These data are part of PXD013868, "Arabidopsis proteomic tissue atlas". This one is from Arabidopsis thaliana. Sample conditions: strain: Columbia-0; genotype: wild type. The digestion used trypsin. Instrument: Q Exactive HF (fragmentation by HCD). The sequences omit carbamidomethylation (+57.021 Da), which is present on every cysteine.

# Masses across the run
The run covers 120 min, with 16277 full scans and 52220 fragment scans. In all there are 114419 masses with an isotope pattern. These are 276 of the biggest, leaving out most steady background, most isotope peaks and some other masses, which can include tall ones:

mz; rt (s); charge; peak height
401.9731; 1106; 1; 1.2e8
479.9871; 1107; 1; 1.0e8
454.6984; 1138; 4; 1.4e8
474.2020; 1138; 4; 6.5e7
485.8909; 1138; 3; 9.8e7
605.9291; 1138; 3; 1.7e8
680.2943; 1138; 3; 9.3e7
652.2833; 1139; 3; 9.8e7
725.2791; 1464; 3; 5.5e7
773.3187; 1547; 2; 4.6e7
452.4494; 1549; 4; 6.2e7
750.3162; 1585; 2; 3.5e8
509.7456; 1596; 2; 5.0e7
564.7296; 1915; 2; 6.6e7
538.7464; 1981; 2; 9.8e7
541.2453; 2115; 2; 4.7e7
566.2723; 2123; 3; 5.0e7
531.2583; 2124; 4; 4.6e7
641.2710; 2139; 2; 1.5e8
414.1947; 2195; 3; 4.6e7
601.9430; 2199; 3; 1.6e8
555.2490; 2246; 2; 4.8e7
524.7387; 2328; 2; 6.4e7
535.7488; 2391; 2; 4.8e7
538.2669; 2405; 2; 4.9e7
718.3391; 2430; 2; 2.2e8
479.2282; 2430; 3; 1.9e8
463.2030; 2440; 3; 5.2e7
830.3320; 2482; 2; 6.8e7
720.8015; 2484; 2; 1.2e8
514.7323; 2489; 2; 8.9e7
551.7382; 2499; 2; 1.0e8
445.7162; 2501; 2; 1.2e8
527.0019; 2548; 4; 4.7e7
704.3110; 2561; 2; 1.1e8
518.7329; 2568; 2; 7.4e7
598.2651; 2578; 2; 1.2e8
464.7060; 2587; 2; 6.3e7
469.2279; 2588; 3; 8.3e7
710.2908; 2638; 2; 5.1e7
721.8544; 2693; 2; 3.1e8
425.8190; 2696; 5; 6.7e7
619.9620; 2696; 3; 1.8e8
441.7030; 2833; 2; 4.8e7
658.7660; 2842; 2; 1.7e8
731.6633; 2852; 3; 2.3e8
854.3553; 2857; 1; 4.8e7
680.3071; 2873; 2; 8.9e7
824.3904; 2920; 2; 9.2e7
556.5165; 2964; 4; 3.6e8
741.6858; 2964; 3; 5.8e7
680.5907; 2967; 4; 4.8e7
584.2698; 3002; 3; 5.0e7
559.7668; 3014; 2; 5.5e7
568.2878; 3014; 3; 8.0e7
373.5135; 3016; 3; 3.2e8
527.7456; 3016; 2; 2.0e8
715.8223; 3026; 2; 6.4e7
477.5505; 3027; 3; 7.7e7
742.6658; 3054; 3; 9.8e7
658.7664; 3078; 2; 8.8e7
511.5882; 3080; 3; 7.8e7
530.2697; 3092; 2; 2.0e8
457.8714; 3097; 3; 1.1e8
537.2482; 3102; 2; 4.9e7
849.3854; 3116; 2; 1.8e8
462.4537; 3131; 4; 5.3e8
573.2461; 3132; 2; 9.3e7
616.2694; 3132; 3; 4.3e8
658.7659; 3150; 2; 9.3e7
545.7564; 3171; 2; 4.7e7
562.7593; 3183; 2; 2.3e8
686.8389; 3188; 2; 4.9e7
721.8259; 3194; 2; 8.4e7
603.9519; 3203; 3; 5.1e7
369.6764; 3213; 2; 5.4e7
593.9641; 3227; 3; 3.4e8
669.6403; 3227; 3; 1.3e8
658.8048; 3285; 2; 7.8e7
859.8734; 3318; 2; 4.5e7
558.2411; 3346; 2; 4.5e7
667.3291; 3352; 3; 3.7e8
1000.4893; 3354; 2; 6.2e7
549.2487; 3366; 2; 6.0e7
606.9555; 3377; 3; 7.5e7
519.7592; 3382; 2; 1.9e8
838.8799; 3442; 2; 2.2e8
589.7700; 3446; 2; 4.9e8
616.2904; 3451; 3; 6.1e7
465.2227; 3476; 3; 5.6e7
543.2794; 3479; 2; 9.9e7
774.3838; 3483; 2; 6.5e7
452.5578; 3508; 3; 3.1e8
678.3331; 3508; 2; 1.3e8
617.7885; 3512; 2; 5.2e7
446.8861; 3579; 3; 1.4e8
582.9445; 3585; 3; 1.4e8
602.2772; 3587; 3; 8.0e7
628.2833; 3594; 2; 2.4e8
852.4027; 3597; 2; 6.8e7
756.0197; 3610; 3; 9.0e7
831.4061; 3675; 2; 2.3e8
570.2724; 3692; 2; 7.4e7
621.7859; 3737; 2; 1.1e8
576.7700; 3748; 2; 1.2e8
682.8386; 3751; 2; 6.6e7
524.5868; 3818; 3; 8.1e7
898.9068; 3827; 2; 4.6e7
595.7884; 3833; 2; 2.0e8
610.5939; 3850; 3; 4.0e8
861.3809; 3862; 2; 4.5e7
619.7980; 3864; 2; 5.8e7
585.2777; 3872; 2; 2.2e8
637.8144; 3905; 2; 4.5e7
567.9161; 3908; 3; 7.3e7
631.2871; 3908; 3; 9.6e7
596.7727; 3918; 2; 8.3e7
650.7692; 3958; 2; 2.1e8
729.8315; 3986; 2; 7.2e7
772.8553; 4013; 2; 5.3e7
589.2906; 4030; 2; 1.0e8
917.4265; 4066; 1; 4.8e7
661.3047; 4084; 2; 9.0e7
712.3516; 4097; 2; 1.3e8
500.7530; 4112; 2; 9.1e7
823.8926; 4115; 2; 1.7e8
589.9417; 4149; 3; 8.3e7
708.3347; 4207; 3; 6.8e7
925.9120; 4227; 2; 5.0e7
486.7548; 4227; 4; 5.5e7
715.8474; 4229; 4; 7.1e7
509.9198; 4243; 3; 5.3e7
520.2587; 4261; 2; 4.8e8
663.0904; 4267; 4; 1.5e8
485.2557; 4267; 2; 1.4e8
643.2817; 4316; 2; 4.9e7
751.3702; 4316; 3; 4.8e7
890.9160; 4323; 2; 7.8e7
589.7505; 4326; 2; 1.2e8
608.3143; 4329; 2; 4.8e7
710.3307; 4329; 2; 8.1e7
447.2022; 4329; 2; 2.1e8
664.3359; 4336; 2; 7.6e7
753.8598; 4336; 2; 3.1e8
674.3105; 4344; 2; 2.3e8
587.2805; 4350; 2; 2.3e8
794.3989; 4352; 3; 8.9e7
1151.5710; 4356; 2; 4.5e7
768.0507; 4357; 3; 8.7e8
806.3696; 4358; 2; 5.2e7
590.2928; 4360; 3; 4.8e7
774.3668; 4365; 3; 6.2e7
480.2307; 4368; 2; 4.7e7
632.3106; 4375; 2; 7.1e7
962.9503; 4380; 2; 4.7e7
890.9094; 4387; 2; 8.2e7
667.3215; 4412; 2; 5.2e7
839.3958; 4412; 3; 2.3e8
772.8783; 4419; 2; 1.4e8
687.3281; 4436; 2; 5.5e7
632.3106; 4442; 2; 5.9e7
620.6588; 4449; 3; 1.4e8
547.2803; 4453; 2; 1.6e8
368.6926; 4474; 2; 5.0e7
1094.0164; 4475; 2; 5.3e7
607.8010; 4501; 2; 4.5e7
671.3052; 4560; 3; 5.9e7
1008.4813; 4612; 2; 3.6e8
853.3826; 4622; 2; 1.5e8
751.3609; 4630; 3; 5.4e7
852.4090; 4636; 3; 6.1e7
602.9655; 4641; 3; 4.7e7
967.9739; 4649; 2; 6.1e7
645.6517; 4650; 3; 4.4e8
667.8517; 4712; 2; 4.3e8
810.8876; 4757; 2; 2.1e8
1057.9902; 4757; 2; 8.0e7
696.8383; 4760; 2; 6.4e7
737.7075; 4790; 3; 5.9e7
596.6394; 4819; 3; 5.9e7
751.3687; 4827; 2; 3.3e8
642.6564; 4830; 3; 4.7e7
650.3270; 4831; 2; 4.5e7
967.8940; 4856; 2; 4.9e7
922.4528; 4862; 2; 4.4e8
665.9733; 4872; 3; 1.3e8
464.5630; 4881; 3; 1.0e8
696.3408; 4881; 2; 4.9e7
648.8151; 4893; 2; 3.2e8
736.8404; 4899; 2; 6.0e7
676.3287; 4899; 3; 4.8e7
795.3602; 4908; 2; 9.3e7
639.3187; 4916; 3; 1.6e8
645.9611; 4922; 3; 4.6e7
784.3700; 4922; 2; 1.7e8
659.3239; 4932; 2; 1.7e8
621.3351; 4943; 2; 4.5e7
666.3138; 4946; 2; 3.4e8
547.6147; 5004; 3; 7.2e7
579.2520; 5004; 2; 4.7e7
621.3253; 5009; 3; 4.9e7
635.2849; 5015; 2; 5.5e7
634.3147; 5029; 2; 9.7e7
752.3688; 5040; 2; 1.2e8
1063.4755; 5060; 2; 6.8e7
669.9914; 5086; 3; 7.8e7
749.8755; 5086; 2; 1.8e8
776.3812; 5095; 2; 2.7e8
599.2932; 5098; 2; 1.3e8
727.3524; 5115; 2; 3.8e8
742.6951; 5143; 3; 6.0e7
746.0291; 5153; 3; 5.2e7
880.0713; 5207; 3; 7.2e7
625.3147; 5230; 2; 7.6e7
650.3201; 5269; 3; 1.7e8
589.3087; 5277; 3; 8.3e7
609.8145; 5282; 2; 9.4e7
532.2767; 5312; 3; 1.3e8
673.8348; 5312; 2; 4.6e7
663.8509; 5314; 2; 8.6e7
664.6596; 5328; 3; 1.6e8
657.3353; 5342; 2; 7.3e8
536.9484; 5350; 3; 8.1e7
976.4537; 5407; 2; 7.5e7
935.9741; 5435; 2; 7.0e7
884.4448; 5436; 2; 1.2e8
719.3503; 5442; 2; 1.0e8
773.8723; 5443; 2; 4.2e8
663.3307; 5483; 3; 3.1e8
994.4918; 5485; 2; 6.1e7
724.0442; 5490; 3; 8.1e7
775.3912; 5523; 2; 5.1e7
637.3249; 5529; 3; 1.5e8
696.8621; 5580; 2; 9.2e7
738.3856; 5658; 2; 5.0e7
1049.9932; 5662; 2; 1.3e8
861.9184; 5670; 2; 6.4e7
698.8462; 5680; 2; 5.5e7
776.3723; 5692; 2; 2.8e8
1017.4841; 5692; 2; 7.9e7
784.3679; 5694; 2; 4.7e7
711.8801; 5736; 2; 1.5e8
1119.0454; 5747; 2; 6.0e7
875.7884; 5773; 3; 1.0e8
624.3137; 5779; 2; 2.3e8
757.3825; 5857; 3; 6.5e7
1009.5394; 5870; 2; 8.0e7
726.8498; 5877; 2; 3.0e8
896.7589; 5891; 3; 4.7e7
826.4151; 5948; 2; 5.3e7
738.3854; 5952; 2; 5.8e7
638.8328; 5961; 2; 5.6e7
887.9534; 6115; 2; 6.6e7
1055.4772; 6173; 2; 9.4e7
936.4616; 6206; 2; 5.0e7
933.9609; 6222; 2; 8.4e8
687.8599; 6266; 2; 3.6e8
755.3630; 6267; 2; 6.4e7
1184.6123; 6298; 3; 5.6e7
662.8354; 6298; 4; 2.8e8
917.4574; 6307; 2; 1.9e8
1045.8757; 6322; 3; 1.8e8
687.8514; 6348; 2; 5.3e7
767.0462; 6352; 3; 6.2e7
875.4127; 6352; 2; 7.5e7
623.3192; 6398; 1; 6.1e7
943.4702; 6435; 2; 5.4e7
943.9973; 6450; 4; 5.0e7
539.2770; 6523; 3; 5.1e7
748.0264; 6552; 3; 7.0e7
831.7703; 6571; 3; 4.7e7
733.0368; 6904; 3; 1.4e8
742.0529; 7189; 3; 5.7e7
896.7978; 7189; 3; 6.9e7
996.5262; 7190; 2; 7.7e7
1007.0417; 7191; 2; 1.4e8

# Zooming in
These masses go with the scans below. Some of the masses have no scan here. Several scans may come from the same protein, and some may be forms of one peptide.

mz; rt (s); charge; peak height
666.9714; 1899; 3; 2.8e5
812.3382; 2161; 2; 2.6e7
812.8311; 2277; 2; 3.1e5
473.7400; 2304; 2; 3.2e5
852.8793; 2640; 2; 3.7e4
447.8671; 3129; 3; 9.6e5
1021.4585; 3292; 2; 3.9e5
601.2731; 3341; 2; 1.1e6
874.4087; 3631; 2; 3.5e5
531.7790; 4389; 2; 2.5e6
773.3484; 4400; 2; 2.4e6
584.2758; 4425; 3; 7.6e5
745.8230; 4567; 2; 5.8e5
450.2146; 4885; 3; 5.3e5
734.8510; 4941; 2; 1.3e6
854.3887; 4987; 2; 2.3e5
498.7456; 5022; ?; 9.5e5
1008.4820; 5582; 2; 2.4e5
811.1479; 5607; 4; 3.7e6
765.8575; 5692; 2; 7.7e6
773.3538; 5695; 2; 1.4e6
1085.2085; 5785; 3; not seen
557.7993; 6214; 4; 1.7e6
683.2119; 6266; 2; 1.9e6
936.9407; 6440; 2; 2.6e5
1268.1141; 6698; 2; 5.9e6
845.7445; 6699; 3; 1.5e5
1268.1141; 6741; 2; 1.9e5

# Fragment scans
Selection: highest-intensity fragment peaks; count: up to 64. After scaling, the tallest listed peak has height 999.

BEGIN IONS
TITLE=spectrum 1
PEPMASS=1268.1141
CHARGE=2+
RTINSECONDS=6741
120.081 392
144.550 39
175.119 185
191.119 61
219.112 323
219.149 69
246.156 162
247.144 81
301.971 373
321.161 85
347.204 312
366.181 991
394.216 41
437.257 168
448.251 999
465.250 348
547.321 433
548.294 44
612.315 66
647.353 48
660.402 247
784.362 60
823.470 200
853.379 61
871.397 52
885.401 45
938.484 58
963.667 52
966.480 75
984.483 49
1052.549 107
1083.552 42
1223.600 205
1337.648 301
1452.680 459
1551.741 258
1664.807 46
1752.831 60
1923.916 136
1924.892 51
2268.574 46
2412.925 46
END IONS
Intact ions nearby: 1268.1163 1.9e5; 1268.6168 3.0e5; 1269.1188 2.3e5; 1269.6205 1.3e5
Annotated peaks: 175.119 y1 +R, 246.156 y2 +A, 347.204 y3 +T, 448.251 y4 +T, 547.321 y5 +V, 660.402 y6 +L, 823.470 y7 +Y, 938.484 y8 +D, 1052.549 y9 +N, 1223.600 y11 +GN, 1337.648 y12 +N, 1452.680 y13 +D, 1551.741 y14 +V, 1664.807 y15 +L, 1923.916 y18 +GDS, 219.112 b2 +AF, 366.181 b3 +F, 465.250 b4 +V, 612.315 b5 +F, 784.362 b7 +GD, 871.397 b8 +S, 984.483 b9 +L, 1083.552 b10 +V, 853.379 b8-H2O, 966.480 b9-H2O, 191.119 a2, 437.257 a4, 219.149 internal FV-CO, 247.144 internal FV, 394.216 internal FFV, 120.081 F immonium
First choice: AFFVFGDSLVDNGNNDYLVTTAR - very strong, 99%
Source protein: GDSL esterase/lipase LTL1 (LTL1, Q9M8Y5)

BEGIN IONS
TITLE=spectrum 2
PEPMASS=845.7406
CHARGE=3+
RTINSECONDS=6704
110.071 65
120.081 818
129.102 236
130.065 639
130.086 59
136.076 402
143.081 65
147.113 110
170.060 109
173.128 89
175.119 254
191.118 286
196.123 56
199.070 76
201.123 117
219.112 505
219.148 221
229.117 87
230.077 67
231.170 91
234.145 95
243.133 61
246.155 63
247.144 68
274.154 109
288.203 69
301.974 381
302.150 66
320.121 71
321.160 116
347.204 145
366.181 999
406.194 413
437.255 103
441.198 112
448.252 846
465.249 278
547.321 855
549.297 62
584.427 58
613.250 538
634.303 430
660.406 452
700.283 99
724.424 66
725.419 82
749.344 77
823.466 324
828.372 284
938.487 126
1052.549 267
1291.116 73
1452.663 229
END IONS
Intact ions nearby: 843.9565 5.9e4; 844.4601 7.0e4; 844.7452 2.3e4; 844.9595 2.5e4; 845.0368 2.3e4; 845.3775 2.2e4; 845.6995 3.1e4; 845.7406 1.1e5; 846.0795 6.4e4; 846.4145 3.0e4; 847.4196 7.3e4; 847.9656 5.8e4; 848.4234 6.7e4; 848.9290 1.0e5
Same neutral mass as scan 1, at another charge. The peaks in common include that scan's y3, y4, y5, y6, y7, y8, y9 and y13.
Annotated peaks: 175.119 y1 +R, 246.155 y2 +A, 347.204 y3 +T, 448.252 y4 +T, 547.321 y5 +V, 660.406 y6 +L, 823.466 y7 +Y, 938.487 y8 +D, 1052.549 y9 +N, 1452.663 y13, 219.112 b2 +AF, 366.181 b3 +F, 465.249 b4 +V, 191.118 a2, 437.255 a4, 173.128 internal SL-CO, 201.123 internal SL, 219.148 internal FV-CO, 230.077 internal DN, 247.144 internal FV, 120.081 F immonium, 136.076 Y immonium
First choice: AFFVFGDSLVDNGNNDYLVTTAR - very strong, 99%
Source protein: GDSL esterase/lipase LTL1 (LTL1, Q9M8Y5)

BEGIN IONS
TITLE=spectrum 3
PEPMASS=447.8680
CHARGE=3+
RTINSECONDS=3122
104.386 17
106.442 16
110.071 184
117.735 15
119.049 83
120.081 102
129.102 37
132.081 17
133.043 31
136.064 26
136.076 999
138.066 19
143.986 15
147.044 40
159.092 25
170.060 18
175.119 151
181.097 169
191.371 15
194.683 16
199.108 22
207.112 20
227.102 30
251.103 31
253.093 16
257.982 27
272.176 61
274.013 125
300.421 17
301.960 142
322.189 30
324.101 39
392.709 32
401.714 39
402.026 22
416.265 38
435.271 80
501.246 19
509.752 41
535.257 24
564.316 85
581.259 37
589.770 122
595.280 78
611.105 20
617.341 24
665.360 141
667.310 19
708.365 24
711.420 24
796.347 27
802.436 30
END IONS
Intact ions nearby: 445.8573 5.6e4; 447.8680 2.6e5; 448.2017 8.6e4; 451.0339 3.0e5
Annotated peaks: 175.119 y1 +R, 322.189 y2 +F, 435.271 y3 +L, 564.316 y4 +E, 665.360 y5 +T, 401.714 y6^2 +H, 509.752 y8^2 +TD, 589.770 y9^2 +C, 324.101 b2 +YC, 392.709 y6-H2O^2, 501.246 y8-NH3^2, 581.259 y9-NH3^2, 253.093 internal DH, 110.071 H immonium, 120.081 F immonium, 133.043 C(cam) immonium, 136.076 Y immonium
First choice: YCTDHTELFR - very strong, 99%
Source protein: Xaa-Pro dipeptidase (AT9943_LOCUS17037, A0A7G2F8D6)

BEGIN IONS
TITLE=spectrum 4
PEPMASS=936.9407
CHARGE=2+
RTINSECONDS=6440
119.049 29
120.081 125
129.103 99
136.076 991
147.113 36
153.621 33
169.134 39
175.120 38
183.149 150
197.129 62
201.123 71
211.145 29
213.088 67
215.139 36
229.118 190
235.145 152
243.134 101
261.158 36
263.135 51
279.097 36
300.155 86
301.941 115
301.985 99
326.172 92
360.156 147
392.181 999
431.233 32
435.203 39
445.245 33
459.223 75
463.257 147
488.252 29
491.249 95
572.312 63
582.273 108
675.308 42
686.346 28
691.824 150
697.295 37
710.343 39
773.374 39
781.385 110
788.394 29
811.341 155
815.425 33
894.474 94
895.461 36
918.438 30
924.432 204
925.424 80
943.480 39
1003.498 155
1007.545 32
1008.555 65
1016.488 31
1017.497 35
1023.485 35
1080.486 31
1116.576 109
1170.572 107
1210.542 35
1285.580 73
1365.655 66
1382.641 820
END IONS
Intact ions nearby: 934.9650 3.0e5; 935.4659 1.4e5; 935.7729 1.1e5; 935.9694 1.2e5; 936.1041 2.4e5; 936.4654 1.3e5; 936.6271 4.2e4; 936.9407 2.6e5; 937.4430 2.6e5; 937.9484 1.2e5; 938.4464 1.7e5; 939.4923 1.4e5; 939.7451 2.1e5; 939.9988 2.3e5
Annotated peaks: 147.113 y1 +K, 435.203 y3 +CQ, 582.273 y4 +F, 697.295 y5 +D, 811.341 y6 +N, 924.432 y7 +L, 1023.485 y8 +V, 1170.572 y9 +F, 1285.580 y10 +D, 1382.641 y11 +P, 691.824 y11^2, 229.118 b2 +LD, 392.181 b3 +Y, 491.249 b4 +V, 129.103 y1-H2O, 201.123 a2, 463.257 a4, 169.134 internal VP-CO, 197.129 internal VP, 213.088 internal PD, 279.097 internal DY, 360.156 internal PDF, 459.223 internal VPDF, 572.312 internal PDFVL, 686.346 internal PDFVLN, 120.081 F immonium, 136.076 Y immonium
First choice: LDYVPDFVLNDFCQK - strong, 90%
Source protein: Alpha/beta-Hydrolases superfamily protein (At5g21950, A0A1P8BDU6)

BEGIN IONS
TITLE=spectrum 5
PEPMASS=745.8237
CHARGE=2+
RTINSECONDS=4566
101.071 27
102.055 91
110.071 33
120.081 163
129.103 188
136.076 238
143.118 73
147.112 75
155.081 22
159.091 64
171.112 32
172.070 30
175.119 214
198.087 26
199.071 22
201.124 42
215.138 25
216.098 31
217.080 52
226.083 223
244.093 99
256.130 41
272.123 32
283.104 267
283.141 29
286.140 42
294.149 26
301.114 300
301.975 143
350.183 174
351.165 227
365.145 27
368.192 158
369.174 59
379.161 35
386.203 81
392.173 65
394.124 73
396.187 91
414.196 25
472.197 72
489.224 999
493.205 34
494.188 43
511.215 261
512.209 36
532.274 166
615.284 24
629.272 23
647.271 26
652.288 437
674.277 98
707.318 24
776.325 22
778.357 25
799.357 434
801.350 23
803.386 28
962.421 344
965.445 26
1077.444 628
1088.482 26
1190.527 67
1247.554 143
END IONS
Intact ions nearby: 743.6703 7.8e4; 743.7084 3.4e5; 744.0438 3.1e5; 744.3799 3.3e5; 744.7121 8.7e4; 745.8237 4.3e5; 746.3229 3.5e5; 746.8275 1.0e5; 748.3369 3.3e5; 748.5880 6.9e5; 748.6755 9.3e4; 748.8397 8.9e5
Annotated peaks: 175.119 y1 +R, 392.173 y3 +GC, 489.224 y4 +P, 652.288 y5 +Y, 799.357 y6 +F, 962.421 y7 +Y, 1077.444 y8 +D, 1190.527 y9 +I, 1247.554 y10 +G, 244.093 b2 +EN, 301.114 b3 +G, 414.196 b4 +I, 472.197 y4-NH3, 226.083 b2-H2O, 283.104 b3-H2O, 396.187 b4-H2O, 511.215 b5-H2O, 674.277 b6-H2O, 102.055 a1, 216.098 a2, 386.203 a4, 143.118 internal GI-CO, 155.081 internal PG, 171.112 internal GI, 172.070 internal NG, 286.140 internal GID, 120.081 F immonium, 136.076 Y immonium
First choice: ENGIDYFYPGCR - very strong, 99%
Source protein: Elongator complex protein 6 (ELP6, Q8L9Y2)

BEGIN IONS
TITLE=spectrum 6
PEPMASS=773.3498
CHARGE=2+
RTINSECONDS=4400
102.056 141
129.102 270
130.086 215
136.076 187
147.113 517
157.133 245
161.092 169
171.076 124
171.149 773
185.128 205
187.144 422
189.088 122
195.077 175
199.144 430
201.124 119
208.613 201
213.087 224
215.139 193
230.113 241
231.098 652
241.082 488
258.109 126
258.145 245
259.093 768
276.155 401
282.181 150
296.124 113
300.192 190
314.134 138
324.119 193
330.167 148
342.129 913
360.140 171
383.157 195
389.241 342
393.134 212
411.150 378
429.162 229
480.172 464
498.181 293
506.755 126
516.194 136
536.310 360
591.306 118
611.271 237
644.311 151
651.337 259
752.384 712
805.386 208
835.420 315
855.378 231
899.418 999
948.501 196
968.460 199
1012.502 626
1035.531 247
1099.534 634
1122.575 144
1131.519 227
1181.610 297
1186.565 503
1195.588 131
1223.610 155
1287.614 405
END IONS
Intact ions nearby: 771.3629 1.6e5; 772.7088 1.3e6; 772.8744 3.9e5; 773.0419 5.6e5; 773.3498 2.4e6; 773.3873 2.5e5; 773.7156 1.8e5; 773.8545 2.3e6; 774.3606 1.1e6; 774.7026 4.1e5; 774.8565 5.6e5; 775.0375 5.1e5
Annotated peaks: 147.113 y1 +K, 276.155 y2 +E, 389.241 y3 +L, 536.310 y4 +F, 651.337 y5 +D, 752.384 y6 +T, 899.418 y7 +M[+15.9949], 1012.502 y8 +L, 506.755 y8^2, 1099.534 y9 +S, 1186.565 y10 +S, 1287.614 y11 +T, 644.311 y11^2, 259.093 b2 +EE, 360.140 b3 +T, 129.102 y1-H2O, 130.086 y1-NH3, 258.145 y2-H2O, 835.420 y7-CH4SO, 948.501 y8-CH4SO, 1035.531 y9-CH4SO, 1122.575 y10-CH4SO, 1223.610 y11-CH4SO, 241.082 b2-H2O, 342.129 b3-H2O, 429.162 b4-H2O, 516.194 b5-H2O, 102.056 a1, 231.098 a2, 161.092 internal TS-CO, 171.076 internal TS-H2O, 189.088 internal TS, 201.124 internal SL
First choice: EETSSLM[+15.9949]TDFLEK - very strong, 99%
Source protein: Homocysteine S-methyltransferase 3 (HMT3, Q8LAX0)

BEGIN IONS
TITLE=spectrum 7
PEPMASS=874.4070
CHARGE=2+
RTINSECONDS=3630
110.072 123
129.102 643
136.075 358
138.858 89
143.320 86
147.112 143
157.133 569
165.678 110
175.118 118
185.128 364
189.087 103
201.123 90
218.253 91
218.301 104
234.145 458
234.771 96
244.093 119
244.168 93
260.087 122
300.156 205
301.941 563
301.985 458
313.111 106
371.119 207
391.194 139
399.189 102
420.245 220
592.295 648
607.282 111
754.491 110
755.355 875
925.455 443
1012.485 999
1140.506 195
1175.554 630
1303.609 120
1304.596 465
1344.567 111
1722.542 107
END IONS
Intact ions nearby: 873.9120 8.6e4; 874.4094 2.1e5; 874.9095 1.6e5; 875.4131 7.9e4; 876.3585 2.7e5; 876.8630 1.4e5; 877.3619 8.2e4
Annotated peaks: 147.112 y1 +K, 234.145 y2 +S, 420.245 y4 +SV, 592.295 y6 +GD, 755.355 y7 +Y, 925.455 y9 +GI, 1012.485 y10 +S, 1175.554 y11 +Y, 1304.596 y12 +E, 185.128 b2 +LA, 300.156 b3 +D, 129.102 y1-H2O, 157.133 a2, 244.093 internal ADG, 260.087 internal DGS, 391.194 internal GIYG, 136.075 Y immonium
First choice: LADGSEYSGIYGDSVSK - very strong, 99%
Source protein: Homocysteine S-methyltransferase 3 (HMT3, Q8LAX0)

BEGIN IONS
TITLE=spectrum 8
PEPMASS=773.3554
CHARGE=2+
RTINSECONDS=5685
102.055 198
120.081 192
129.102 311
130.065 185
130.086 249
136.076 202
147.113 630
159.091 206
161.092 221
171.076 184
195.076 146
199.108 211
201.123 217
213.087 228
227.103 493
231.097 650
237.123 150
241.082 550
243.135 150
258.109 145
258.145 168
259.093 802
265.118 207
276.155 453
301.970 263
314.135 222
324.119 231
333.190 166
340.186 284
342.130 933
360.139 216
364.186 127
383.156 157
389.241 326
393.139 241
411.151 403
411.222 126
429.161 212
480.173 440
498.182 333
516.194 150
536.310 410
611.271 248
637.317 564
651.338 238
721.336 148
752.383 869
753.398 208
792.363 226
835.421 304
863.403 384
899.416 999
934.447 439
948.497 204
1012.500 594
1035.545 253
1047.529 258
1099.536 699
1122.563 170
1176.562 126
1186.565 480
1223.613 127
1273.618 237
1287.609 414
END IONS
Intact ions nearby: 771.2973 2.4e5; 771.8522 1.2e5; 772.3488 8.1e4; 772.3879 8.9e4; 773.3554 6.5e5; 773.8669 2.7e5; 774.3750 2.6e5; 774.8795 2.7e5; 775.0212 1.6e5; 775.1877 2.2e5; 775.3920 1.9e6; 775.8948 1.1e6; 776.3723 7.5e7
The same precursor as scan 6, but 21 min later. The peaks in common include that scan's y4, y5, y6, y7, y8, y9, y10 and y11.
Annotated peaks: 147.113 y1 +K, 276.155 y2 +E, 389.241 y3 +L, 536.310 y4 +F, 651.338 y5 +D, 752.383 y6 +T, 899.416 y7 +M[+15.9949], 1012.500 y8 +L, 1099.536 y9 +S, 1186.565 y10 +S, 1287.609 y11 +T, 259.093 b2 +EE, 360.139 b3 +T, 129.102 y1-H2O, 130.086 y1-NH3, 258.145 y2-H2O, 835.421 y7-CH4SO, 1122.563 y10-CH4SO, 1223.613 y11-CH4SO, 241.082 b2-H2O, 342.130 b3-H2O, 429.161 b4-H2O, 516.194 b5-H2O, 102.055 a1, 231.097 a2, 201.123 internal SL, 243.135 internal LE, 120.081 F immonium
First choice: EETSSLM[+15.9949]TDFLEK - very strong, 99%
Source protein: Homocysteine S-methyltransferase 3 (HMT3, Q8LAX0)

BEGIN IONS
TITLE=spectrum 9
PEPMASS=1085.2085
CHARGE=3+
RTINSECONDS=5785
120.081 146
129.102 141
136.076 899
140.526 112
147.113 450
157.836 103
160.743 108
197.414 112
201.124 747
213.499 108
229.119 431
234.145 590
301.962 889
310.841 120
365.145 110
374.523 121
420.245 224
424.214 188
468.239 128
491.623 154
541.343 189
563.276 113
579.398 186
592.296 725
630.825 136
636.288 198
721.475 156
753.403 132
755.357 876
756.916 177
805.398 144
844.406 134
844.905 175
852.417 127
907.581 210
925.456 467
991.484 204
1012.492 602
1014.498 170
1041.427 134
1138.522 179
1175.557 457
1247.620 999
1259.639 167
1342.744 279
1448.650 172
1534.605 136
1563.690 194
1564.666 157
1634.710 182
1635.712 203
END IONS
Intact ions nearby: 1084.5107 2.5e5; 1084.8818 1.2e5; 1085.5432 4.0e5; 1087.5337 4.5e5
Annotated peaks: 147.113 y1 +K, 234.145 y2 +S, 420.245 y4 +SV, 592.296 y6 +GD, 755.357 y7 +Y, 925.456 y9 +GI, 1012.492 y10 +S, 1175.557 y11 +Y, 1448.650 y14 +GSE, 1563.690 y15 +D, 1634.710 y16 +A, 579.398 b5, 721.475 b7 +AA, 907.581 b9 +SV, 1342.744 b14, 753.403 b15^2 +Y, 129.102 y1-H2O, 365.145 internal GSYG, 136.076 Y immonium, 1635.712 y16+i
First choice: RPILVAASVGSYGAYLADGSEYSGIYGDSVSK as its M+1 isotope - very strong, 99%
Source protein: Homocysteine S-methyltransferase 3 (HMT3, Q8LAX0)

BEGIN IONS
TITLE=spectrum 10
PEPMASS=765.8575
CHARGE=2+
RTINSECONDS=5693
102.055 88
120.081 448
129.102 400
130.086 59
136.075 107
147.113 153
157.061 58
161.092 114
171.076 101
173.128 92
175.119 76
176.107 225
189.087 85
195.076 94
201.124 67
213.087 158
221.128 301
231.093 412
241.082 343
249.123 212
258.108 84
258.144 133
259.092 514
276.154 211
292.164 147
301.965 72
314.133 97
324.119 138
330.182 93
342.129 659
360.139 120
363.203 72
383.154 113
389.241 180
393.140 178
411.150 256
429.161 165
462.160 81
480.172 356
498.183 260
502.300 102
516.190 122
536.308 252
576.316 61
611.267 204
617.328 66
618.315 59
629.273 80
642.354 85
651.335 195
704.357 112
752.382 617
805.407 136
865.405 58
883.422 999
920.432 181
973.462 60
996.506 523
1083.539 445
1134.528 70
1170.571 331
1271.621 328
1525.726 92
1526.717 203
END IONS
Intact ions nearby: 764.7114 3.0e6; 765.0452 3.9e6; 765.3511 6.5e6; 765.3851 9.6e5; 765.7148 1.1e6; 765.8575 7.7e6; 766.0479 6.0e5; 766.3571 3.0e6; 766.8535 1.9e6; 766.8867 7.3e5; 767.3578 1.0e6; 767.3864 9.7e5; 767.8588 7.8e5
Annotated peaks: 147.113 y1 +K, 276.154 y2 +E, 389.241 y3 +L, 536.308 y4 +F, 651.335 y5 +D, 752.382 y6 +T, 883.422 y7 +M, 996.506 y8 +L, 1083.539 y9 +S, 1170.571 y10 +S, 1271.621 y11 +T, 259.092 b2 +EE, 360.139 b3 +T, 129.102 y1-H2O, 130.086 y1-NH3, 258.144 y2-H2O, 865.405 y7-H2O, 241.082 b2-H2O, 342.129 b3-H2O, 429.161 b4-H2O, 516.190 b5-H2O, 629.273 b6-H2O, 102.055 a1, 161.092 internal TS-CO, 171.076 internal TS-H2O, 173.128 internal SL-CO, 189.087 internal TS, 201.124 internal SL, 120.081 F immonium
First choice: EETSSLMTDFLEK as its M+1 isotope - very strong, 99%
Source protein: Homocysteine S-methyltransferase 3 (HMT3, Q8LAX0)

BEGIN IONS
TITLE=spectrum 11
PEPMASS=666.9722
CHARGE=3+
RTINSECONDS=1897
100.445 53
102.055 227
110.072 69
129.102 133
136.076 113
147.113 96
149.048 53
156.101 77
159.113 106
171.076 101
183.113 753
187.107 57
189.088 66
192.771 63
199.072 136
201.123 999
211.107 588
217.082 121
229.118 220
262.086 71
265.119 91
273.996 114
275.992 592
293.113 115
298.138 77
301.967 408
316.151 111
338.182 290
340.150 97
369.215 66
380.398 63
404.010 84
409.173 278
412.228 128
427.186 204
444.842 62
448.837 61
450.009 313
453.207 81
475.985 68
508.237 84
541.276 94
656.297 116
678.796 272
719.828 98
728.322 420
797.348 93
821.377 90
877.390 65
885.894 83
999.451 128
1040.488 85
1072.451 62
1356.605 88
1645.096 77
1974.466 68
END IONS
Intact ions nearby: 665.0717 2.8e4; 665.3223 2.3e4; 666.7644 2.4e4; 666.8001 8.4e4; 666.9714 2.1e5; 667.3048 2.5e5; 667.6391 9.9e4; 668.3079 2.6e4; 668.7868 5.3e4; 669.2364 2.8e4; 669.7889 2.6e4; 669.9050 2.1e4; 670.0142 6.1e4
Annotated peaks: 147.113 y1 +K, 412.228 y3 +HQ, 541.276 y4 +E, 656.297 y5 +D, 999.451 y8 +SQQ, 678.796 y11^2 +NDQ, 728.322 y12^2 +V, 821.377 y14^2 +SV, 885.894 y15^2 +E, 229.118 b2 +EV, 129.102 y1-H2O, 877.390 y15-NH3^2, 211.107 b2-H2O, 340.150 b3-H2O, 427.186 b4-H2O, 102.055 a1, 201.123 a2, 159.113 internal SV-CO, 187.107 internal SV, 189.088 internal ES-CO, 199.072 internal ES-H2O, 217.082 internal ES, 298.138 internal VES-H2O, 316.151 internal VES, 110.072 H immonium
First choice: EVESVVNDQSQQDEHQK - very strong, 99%
Source protein: hypothetical protein (At1g27090, A0A178W3A8)

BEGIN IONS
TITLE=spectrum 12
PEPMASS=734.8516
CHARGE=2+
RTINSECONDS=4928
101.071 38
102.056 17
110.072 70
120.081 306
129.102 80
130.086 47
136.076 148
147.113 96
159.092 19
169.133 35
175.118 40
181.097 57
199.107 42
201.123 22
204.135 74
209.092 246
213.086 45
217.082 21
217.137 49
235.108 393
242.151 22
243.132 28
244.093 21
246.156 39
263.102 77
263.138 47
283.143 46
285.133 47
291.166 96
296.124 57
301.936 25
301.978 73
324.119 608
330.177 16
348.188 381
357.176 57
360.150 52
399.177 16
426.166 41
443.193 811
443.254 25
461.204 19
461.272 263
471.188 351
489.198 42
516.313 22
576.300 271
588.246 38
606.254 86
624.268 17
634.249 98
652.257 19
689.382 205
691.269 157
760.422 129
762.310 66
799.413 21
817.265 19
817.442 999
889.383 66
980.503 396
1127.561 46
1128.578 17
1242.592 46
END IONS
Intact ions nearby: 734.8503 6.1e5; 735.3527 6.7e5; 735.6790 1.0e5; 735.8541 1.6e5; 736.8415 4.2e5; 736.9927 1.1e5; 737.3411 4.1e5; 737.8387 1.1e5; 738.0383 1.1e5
Annotated peaks: 147.113 y1 +K, 204.135 y2 +G, 291.166 y3 +S, 348.188 y4 +G, 461.272 y5 +I, 576.300 y6 +D, 689.382 y7 +I, 760.422 y8 +A, 817.442 y9 +G, 980.503 y10 +Y, 1242.592 y12 +DF, 489.198 b4, 652.257 b5 +Y, 129.102 y1-H2O, 130.086 y1-NH3, 330.177 y4-H2O, 209.092 b2-H2O, 324.119 b3-H2O, 471.188 b4-H2O, 634.249 b5-H2O, 691.269 b6-H2O, 762.310 b7-H2O, 102.056 a1, 199.107 a2, 461.204 a4, 624.268 a5, 213.086 internal PD, 235.108 internal DF-CO, 242.151 internal GAI, 263.102 internal DF, 357.176 internal GAID, 426.166 internal DFY, 120.081 F immonium, 136.076 Y immonium
First choice: EPDFYGAIDIGSGK - very strong, 99%
Source protein: Xaa-Pro dipeptidase (AT9943_LOCUS17037, A0A7G2F8D6)

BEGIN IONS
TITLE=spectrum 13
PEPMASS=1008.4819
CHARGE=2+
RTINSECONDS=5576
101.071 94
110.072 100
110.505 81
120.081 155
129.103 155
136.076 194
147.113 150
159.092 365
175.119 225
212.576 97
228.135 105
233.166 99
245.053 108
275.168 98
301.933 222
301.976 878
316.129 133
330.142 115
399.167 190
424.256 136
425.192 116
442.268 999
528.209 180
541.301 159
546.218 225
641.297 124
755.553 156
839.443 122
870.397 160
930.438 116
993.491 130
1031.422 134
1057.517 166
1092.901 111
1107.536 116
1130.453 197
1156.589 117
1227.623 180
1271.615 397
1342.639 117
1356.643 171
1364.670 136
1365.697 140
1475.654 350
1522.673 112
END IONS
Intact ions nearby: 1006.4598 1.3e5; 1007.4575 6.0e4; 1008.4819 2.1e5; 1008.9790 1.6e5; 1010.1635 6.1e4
Annotated peaks: 147.113 y1 +K, 442.268 y4 +PPT, 839.443 y8, 1057.517 y10 +M[+15.9949]A, 1156.589 y11 +V, 1227.623 y12 +A, 546.218 b4, 129.103 y1-H2O, 424.256 y4-H2O, 399.167 b3-H2O, 528.209 b4-H2O, 641.297 b5-H2O, 159.092 W immonium
First choice: ETWEIEAVM[+15.9949]AGGPWPPTK as its M+1 isotope - strong, 90%
Source protein: Xaa-Pro dipeptidase (AT9943_LOCUS17037, A0A7G2F8D6)

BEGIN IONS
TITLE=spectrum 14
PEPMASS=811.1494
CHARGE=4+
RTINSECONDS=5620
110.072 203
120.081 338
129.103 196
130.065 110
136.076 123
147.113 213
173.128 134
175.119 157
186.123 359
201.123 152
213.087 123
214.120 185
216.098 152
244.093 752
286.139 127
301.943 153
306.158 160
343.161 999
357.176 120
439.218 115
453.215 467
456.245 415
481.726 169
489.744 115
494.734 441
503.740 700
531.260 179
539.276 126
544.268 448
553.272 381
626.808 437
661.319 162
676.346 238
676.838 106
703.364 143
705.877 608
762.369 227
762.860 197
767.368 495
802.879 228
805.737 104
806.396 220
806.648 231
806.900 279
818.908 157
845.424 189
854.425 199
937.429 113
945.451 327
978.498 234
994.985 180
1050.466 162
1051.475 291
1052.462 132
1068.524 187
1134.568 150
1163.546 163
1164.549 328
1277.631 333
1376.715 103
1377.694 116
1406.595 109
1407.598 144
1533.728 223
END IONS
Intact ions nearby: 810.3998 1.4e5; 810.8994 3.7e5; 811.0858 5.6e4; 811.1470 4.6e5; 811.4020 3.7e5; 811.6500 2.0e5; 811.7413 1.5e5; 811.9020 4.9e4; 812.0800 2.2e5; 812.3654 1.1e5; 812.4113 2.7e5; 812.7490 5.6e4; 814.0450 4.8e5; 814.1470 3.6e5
Annotated peaks: 147.113 y1 +K, 1533.728 y13, 767.368 y13^2, 802.879 y14^2 +A, 945.451 y17^2 +GDL, 994.985 y18^2 +V, 1068.524 y19^2 +F, 453.215 b8^2, 503.740 b9^2 +T, 553.272 b10^2 +V, 626.808 b11^2 +F, 676.346 b12^2 +V, 762.369 b14^2 +GD, 818.908 b15^2 +L, 854.425 b16^2 +A, 129.103 y1-H2O, 494.734 b9-H2O^2, 544.268 b10-H2O^2, 845.424 b16-H2O^2, 806.396 p-H2O^4, 806.648 p-NH3^4, 173.128 internal TV-CO, 201.123 internal TV, 213.087 internal PD, 286.139 internal GDL, 357.176 internal GDLA, 110.072 H immonium, 120.081 F immonium, 806.900 p-NH3^4+i
First choice: RQAEGPEHTVFVGDLAPDVTDHMLTETFK as its M+1 isotope - strong, 90%
Source protein: Polyadenylate-binding protein RBP45C (RBP45C, Q93W34)

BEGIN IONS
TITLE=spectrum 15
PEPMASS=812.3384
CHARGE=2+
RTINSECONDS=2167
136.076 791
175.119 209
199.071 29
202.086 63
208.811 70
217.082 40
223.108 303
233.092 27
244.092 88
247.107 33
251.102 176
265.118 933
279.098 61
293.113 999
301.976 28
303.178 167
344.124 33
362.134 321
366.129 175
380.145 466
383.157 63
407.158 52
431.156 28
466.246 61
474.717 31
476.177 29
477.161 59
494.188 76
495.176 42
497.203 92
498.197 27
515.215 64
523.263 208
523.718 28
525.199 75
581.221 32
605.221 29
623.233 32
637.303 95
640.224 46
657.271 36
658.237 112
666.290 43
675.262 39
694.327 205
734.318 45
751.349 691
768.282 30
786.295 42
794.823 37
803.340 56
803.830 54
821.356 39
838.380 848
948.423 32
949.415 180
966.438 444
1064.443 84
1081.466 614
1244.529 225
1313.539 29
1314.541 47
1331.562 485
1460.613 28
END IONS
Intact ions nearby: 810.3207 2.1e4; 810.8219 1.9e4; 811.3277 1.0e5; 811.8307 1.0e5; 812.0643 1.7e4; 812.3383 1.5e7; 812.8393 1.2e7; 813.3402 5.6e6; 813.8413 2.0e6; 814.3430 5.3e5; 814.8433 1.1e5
Annotated peaks: 175.119 y1 +R, 303.178 y2 +Q, 466.246 y3 +Y, 523.263 y4 +G, 637.303 y5 +N, 694.327 y6 +G, 751.349 y7 +G, 838.380 y8 +S, 966.438 y9 +Q, 1081.466 y10 +D, 1244.529 y11 +Y, 1331.562 y12 +S, 666.290 y12^2, 1460.613 y13 +E, 293.113 b2 +YE, 380.145 b3 +S, 658.237 b5 +YD, 786.295 b6 +Q, 734.318 y7-NH3, 821.356 y8-NH3, 948.423 y9-H2O, 949.415 y9-NH3, 474.717 y9-H2O^2, 1064.443 y10-NH3, 1313.539 y12-H2O, 1314.541 y12-NH3, 362.134 b3-H2O, 525.199 b4-H2O, 640.224 b5-H2O, 768.282 b6-H2O, 265.118 a2, 803.340 p-H2O^2, 803.830 p-NH3^2, 199.071 internal ES-H2O, 217.082 internal ES, 223.108 internal SY-CO, 233.092 internal SY-H2O, 244.092 internal DQ, 251.102 internal SY, 279.098 internal YD, 366.129 internal SYD, 407.158 internal YDQ, 494.188 internal SYDQ, 495.176 internal ESYD, 136.076 Y immonium
First choice: YESYDQSGGNGYQR - very strong, 99%
Source protein: hypothetical protein (At1g27090, A0A178W3A8)

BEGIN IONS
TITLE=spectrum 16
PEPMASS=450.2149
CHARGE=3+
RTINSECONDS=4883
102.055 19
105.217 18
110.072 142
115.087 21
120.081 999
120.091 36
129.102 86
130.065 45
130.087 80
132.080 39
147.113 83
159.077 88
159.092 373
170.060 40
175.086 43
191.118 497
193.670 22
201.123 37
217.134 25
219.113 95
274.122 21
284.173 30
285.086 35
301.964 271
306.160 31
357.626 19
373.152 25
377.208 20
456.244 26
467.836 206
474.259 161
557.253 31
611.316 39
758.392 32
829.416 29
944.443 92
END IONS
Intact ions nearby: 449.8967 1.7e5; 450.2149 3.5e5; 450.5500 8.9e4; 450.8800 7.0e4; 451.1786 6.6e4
Annotated peaks: 147.113 y1 +K, 377.208 y3 +TE, 474.259 y4 +P, 611.316 y5 +H, 306.160 y5^2, 758.392 y6 +F, 829.416 y7 +A, 944.443 y8 +D, 219.113 b2 +AF, 129.102 y1-H2O, 130.087 y1-NH3, 456.244 y4-H2O, 557.253 y9-NH3^2, 191.118 a2, 373.152 internal WDA, 102.055 E immonium, 110.072 H immonium, 120.081 F immonium, 159.092 W immonium
First choice: AFWDAFHPTEK - very strong, 99%
Source protein: GDSL esterase/lipase LTL1 (LTL1, Q9M8Y5)

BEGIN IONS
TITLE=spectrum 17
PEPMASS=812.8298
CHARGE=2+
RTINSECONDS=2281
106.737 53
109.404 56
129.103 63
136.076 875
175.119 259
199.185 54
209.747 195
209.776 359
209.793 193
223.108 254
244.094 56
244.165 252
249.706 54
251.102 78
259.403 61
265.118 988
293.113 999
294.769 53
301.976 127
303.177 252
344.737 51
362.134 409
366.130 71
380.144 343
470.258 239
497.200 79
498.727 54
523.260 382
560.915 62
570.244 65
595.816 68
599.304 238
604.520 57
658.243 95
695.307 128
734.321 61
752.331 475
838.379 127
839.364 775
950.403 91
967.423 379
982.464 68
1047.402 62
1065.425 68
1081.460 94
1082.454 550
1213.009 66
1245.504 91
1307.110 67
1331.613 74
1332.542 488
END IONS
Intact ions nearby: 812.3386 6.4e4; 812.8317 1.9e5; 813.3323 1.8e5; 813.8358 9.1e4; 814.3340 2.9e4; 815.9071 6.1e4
Against scan 15, the neutral mass is about 0.98 Da heavier. The peaks in common include scan 15's b2, b3, y1, y2 and y4. Shifted by that mass: that scan's y6 to 695.307, y7 to 752.331, y8 to 839.364, y9 to 967.423, y10 to 1082.454.
Annotated peaks: 175.119 y1 +R, 303.177 y2 +Q, 523.260 y4 +GY, 695.307 y6 +GN[+0.9840], 752.331 y7 +G, 839.364 y8 +S, 967.423 y9 +Q, 1082.454 y10 +D, 1245.504 y11 +Y, 1332.542 y12 +S, 293.113 b2 +YE, 380.144 b3 +S, 950.403 y9-NH3, 1065.425 y10-NH3, 362.134 b3-H2O, 265.118 a2, 223.108 internal SY-CO, 244.094 internal DQ, 251.102 internal SY, 366.130 internal SYD, 136.076 Y immonium
First choice: YESYDQSGGN[+0.9840]GYQR - very strong, 98%
Source protein: hypothetical protein (At1g27090, A0A178W3A8)

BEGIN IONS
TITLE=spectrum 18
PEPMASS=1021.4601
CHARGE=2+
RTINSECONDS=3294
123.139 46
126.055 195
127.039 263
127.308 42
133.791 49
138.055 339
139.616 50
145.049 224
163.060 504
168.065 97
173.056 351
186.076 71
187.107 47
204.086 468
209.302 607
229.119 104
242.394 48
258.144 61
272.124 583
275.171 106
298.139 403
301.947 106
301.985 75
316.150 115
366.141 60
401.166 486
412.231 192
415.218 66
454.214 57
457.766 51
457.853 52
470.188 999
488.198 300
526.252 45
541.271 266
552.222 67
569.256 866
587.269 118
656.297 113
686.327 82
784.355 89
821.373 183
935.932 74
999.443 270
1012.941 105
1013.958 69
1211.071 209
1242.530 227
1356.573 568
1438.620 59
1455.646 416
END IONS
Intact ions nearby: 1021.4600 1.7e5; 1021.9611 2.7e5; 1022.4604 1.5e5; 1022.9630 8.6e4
Relative to scan 11, this peptide measures about 43.01 Da heavier. Shared peaks include that scan's y3, y4, y5, y8 and y14^2. Shifted by that mass: that scan's b2 to 272.124.
Annotated peaks: 275.171 y2 +QK, 412.231 y3 +H, 541.271 y4 +E, 656.297 y5 +D, 784.355 y6 +Q, 999.443 y8 +SQ, 1242.530 y10 +DQ, 1356.573 y11 +N, 1455.646 y12 +V, 821.373 y14^2 +SV, 173.056 b1 +[+43.0058]-E, 272.124 b2 +V, 401.166 b3 +E, 488.198 b4 +S, 587.269 b5 +V, 686.327 b6 +V, 258.144 y2-NH3, 1438.620 y12-NH3, 470.188 b4-H2O, 569.256 b5-H2O, 1012.941 p-NH3^2, 187.107 internal SV, 229.119 internal VE, 298.139 internal VES-H2O, 316.150 internal VES, 415.218 internal VESV
First choice: [+43.0058]-EVESVVNDQSQQDEHQK - strong, 90%
Source protein: hypothetical protein (At1g27090, A0A178W3A8)

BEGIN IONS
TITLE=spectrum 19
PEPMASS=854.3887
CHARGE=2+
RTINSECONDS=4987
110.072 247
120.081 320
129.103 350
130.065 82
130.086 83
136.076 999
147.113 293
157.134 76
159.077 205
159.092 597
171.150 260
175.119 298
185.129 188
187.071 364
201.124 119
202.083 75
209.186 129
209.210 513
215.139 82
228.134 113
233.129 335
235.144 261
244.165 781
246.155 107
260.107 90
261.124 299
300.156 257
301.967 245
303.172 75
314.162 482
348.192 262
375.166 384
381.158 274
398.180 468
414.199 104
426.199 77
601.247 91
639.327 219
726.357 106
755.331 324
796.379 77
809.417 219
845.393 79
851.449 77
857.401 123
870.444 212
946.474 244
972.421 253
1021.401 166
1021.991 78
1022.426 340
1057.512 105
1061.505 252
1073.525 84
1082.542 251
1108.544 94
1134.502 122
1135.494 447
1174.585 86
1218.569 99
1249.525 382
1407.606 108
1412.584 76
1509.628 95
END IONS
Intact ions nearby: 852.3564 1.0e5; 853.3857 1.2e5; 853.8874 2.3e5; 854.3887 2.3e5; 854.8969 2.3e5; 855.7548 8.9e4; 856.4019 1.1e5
Annotated peaks: 175.119 y1 +R, 639.327 y5, 726.357 y6 +S, 857.401 y7 +M, 972.421 y8 +D, 1135.494 y9 +Y, 1249.525 y10 +N, 1412.584 y11 +Y, 1509.628 y12 +P, 755.331 y12^2, 171.150 a2, 845.393 p-H2O^2, 375.166 internal PYN, 120.081 F immonium, 136.076 Y immonium
First choice: VVPYNYDMSPYGFR - strong, 90%
Source protein: hypothetical protein (AT9943_LOCUS22398, A0A7G2FGS2)

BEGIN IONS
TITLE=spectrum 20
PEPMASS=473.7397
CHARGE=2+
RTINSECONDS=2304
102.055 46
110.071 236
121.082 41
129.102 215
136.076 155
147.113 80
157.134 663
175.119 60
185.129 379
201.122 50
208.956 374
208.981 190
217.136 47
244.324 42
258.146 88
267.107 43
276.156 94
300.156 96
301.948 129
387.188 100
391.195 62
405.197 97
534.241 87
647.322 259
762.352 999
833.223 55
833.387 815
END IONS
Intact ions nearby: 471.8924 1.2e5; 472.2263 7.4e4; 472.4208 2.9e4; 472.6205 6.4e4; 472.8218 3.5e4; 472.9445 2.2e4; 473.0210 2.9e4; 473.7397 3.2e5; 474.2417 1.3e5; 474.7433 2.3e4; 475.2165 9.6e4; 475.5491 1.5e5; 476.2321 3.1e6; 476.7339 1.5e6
Annotated peaks: 147.113 y1 +K, 276.156 y2 +E, 405.197 y3 +E, 534.241 y4 +E, 647.322 y5 +L, 762.352 y6 +D, 833.387 y7 +A, 185.129 b2 +IA, 300.156 b3 +D, 129.102 y1-H2O, 258.146 y2-H2O, 387.188 y3-H2O, 157.134 a2, 102.055 E immonium
First choice: IADLEEEK - very strong, 99%
Source protein: Ubiquitin-like-specific protease 1D (ULP1D, Q2PS26)

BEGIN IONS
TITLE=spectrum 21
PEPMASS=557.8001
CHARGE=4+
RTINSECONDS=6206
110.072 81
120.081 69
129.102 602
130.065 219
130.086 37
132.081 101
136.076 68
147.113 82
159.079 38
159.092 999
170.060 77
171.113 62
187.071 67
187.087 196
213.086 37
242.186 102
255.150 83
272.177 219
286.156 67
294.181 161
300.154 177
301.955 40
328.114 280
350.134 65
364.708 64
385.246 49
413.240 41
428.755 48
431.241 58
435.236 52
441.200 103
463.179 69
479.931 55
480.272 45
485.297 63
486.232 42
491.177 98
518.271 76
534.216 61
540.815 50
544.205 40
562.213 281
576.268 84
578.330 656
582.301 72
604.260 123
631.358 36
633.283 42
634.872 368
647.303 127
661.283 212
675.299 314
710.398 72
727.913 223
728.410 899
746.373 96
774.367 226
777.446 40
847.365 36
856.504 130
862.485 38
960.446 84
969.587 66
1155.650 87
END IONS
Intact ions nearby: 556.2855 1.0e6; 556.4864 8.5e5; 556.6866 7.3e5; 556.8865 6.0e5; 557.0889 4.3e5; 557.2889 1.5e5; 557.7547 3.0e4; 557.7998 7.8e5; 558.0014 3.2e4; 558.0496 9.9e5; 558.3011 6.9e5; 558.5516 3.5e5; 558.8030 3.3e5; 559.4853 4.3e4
Annotated peaks: 147.113 y1 +K, 294.181 y2 +F, 431.241 y3 +H, 518.271 y4 +S, 631.358 y5 +L, 728.410 y6 +P, 364.708 y6^2, 856.504 y7 +K, 428.755 y7^2, 969.587 y8 +I, 485.297 y8^2, 1155.650 y10 +GE, 578.330 y10^2, 634.872 y11^2 +L, 727.913 y12^2 +W, 777.446 y13^2 +V, 441.200 b4, 604.260 b5 +Y, 675.299 b6 +A, 774.367 b7 +V, 960.446 b8 +W, 129.102 y1-H2O, 130.086 y1-NH3, 710.398 y6-H2O, 540.815 y9-H2O^2, 576.268 a5, 647.303 a6, 746.373 a7, 171.113 internal AV, 187.071 internal GE, 213.086 internal PD, 242.186 internal IK, 286.156 internal VW, 300.154 internal LGE, 328.114 internal PDD, 350.134 internal DYA, 413.240 internal LGEI, 435.236 internal PLSH, 486.232 internal WLGE, 491.177 internal PDDY, 562.213 internal PDDYA, 582.301 internal PLSHF, 661.283 internal PDDYAV, 110.072 H immonium, 120.081 F immonium, 136.076 Y immonium, 159.092 W immonium
First choice: LPDDYAVWLGEIKPLSHFK - very strong, 99%
Source protein: Xaa-Pro dipeptidase (AT9943_LOCUS17037, A0A7G2F8D6)

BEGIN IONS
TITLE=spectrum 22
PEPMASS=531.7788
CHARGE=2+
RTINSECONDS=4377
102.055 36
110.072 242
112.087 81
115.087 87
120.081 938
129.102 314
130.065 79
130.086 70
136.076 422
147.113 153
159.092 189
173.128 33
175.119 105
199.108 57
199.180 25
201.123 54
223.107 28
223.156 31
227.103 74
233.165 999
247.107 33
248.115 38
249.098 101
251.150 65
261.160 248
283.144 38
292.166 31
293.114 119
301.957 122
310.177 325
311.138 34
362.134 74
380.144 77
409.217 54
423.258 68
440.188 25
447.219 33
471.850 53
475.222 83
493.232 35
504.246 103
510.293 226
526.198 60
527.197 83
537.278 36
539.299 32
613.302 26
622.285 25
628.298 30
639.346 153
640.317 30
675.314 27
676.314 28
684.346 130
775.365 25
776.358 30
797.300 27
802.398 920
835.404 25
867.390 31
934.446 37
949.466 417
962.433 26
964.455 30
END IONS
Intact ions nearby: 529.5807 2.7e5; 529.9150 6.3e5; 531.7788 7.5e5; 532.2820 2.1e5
Annotated peaks: 147.113 y1 +K, 310.177 y2 +Y, 423.258 y3 +L, 510.293 y4 +S, 802.398 y6 +YE, 949.466 y7 +F, 261.160 b2 +IF, 129.102 y1-H2O, 130.086 y1-NH3, 292.166 y2-H2O, 622.285 b5-H2O, 233.165 a2, 173.128 internal SL-CO, 201.123 internal SL, 283.144 internal FY-CO, 293.114 internal YE, 311.138 internal FY, 362.134 internal YES-H2O, 380.144 internal YES, 493.232 internal YESL, 102.055 E immonium, 120.081 F immonium, 136.076 Y immonium
First choice: IFYESLYK - very strong, 99%
Source protein: T20H2.23 protein (T20H2.23, Q9LNS7)

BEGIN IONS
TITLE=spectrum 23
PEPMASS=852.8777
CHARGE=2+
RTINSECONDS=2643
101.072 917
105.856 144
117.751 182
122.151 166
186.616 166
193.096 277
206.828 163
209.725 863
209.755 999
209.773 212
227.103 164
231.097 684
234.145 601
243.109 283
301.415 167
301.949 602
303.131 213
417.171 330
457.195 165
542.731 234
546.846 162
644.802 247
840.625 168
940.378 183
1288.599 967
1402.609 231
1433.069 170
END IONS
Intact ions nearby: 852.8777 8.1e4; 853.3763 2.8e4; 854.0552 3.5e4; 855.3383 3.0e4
Annotated peaks: 234.145 y2 +SK, 1288.599 y10, 644.802 y10^2, 231.097 b2 +TE, 101.072 Q immonium
First choice: TEEGQKLFDEM[+15.9949]M[+15.9949]SK - weak, 60% / anything else - weak, 40%
Source protein: Pentatricopeptide repeat-containing protein At4g19440, chloroplastic (AN1_LOCUS18663, A0A654FRA6), if the peptide is right

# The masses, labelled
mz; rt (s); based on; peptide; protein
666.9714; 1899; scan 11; EVESVVNDQSQQDEHQK; hypothetical protein (A0A178W3A8)
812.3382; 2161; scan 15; YESYDQSGGNGYQR; hypothetical protein (A0A178W3A8)
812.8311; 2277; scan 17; YESYDQSGGN[+0.9840]GYQR; hypothetical protein (A0A178W3A8)
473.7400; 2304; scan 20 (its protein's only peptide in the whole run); IADLEEEK; ULP1D (rests on one peptide)
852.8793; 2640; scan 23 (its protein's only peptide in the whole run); TEEGQKLFDEM[+15.9949]M[+15.9949]SK (uncertain); Pentatricopeptide repeat-containing protein At4g19440, chloroplastic (A0A654FRA6), if the peptide is right (rests on one peptide)
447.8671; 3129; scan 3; YCTDHTELFR; Xaa-Pro dipeptidase (A0A7G2F8D6)
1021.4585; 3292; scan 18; [+43.0058]-EVESVVNDQSQQDEHQK; hypothetical protein (A0A178W3A8)
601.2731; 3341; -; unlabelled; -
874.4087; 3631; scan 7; LADGSEYSGIYGDSVSK; HMT3
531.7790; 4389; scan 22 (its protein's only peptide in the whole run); IFYESLYK; T20H2.23 (rests on one peptide)
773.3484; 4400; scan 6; EETSSLM[+15.9949]TDFLEK; HMT3
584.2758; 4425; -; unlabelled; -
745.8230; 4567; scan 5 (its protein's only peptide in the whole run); ENGIDYFYPGCR; ELP6 (rests on one peptide)
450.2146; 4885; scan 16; AFWDAFHPTEK; LTL1
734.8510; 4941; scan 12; EPDFYGAIDIGSGK; Xaa-Pro dipeptidase (A0A7G2F8D6)
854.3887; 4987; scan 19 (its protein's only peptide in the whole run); VVPYNYDMSPYGFR; hypothetical protein (A0A7G2FGS2) (rests on one peptide)
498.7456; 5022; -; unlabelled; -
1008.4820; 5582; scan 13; ETWEIEAVM[+15.9949]AGGPWPPTK as its M+1 isotope; Xaa-Pro dipeptidase (A0A7G2F8D6)
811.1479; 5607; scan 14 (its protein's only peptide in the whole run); RQAEGPEHTVFVGDLAPDVTDHMLTETFK as its M+1 isotope; RBP45C (rests on one peptide)
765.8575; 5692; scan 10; EETSSLMTDFLEK as its M+1 isotope; HMT3
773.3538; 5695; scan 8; EETSSLM[+15.9949]TDFLEK; HMT3
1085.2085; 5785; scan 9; RPILVAASVGSYGAYLADGSEYSGIYGDSVSK as its M+1 isotope; HMT3
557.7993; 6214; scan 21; LPDDYAVWLGEIKPLSHFK; Xaa-Pro dipeptidase (A0A7G2F8D6)
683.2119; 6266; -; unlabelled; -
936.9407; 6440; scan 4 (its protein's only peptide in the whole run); LDYVPDFVLNDFCQK; Alpha/beta-Hydrolases superfamily protein (A0A1P8BDU6) (rests on one peptide)
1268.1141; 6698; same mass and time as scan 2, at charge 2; AFFVFGDSLVDNGNNDYLVTTAR; LTL1
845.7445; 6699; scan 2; AFFVFGDSLVDNGNNDYLVTTAR; LTL1
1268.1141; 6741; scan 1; AFFVFGDSLVDNGNNDYLVTTAR; LTL1

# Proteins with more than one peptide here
- Scans 1, 2 and 16: 2 peptides of GDSL esterase/lipase LTL1 (LTL1, Q9M8Y5). These scans cover residues 29-51 and 323-333 of its 366 residues.
- Scans 3, 12, 13 and 21: 4 peptides of Xaa-Pro dipeptidase (AT9943_LOCUS17037, A0A7G2F8D6). These scans cover residues 51-60, 73-86, 94-112 and 469-486 of its 486 residues.
- Scans 6, 7, 8, 9 and 10: 3 peptides of Homocysteine S-methyltransferase 3 (HMT3, Q8LAX0). These scans cover residues 7-19 and 133-164 of its 347 residues.
- Scans 11, 15, 17 and 18: 2 peptides of hypothetical protein (At1g27090, A0A178W3A8). These scans cover residues 286-302 and 373-386 of its 420 residues.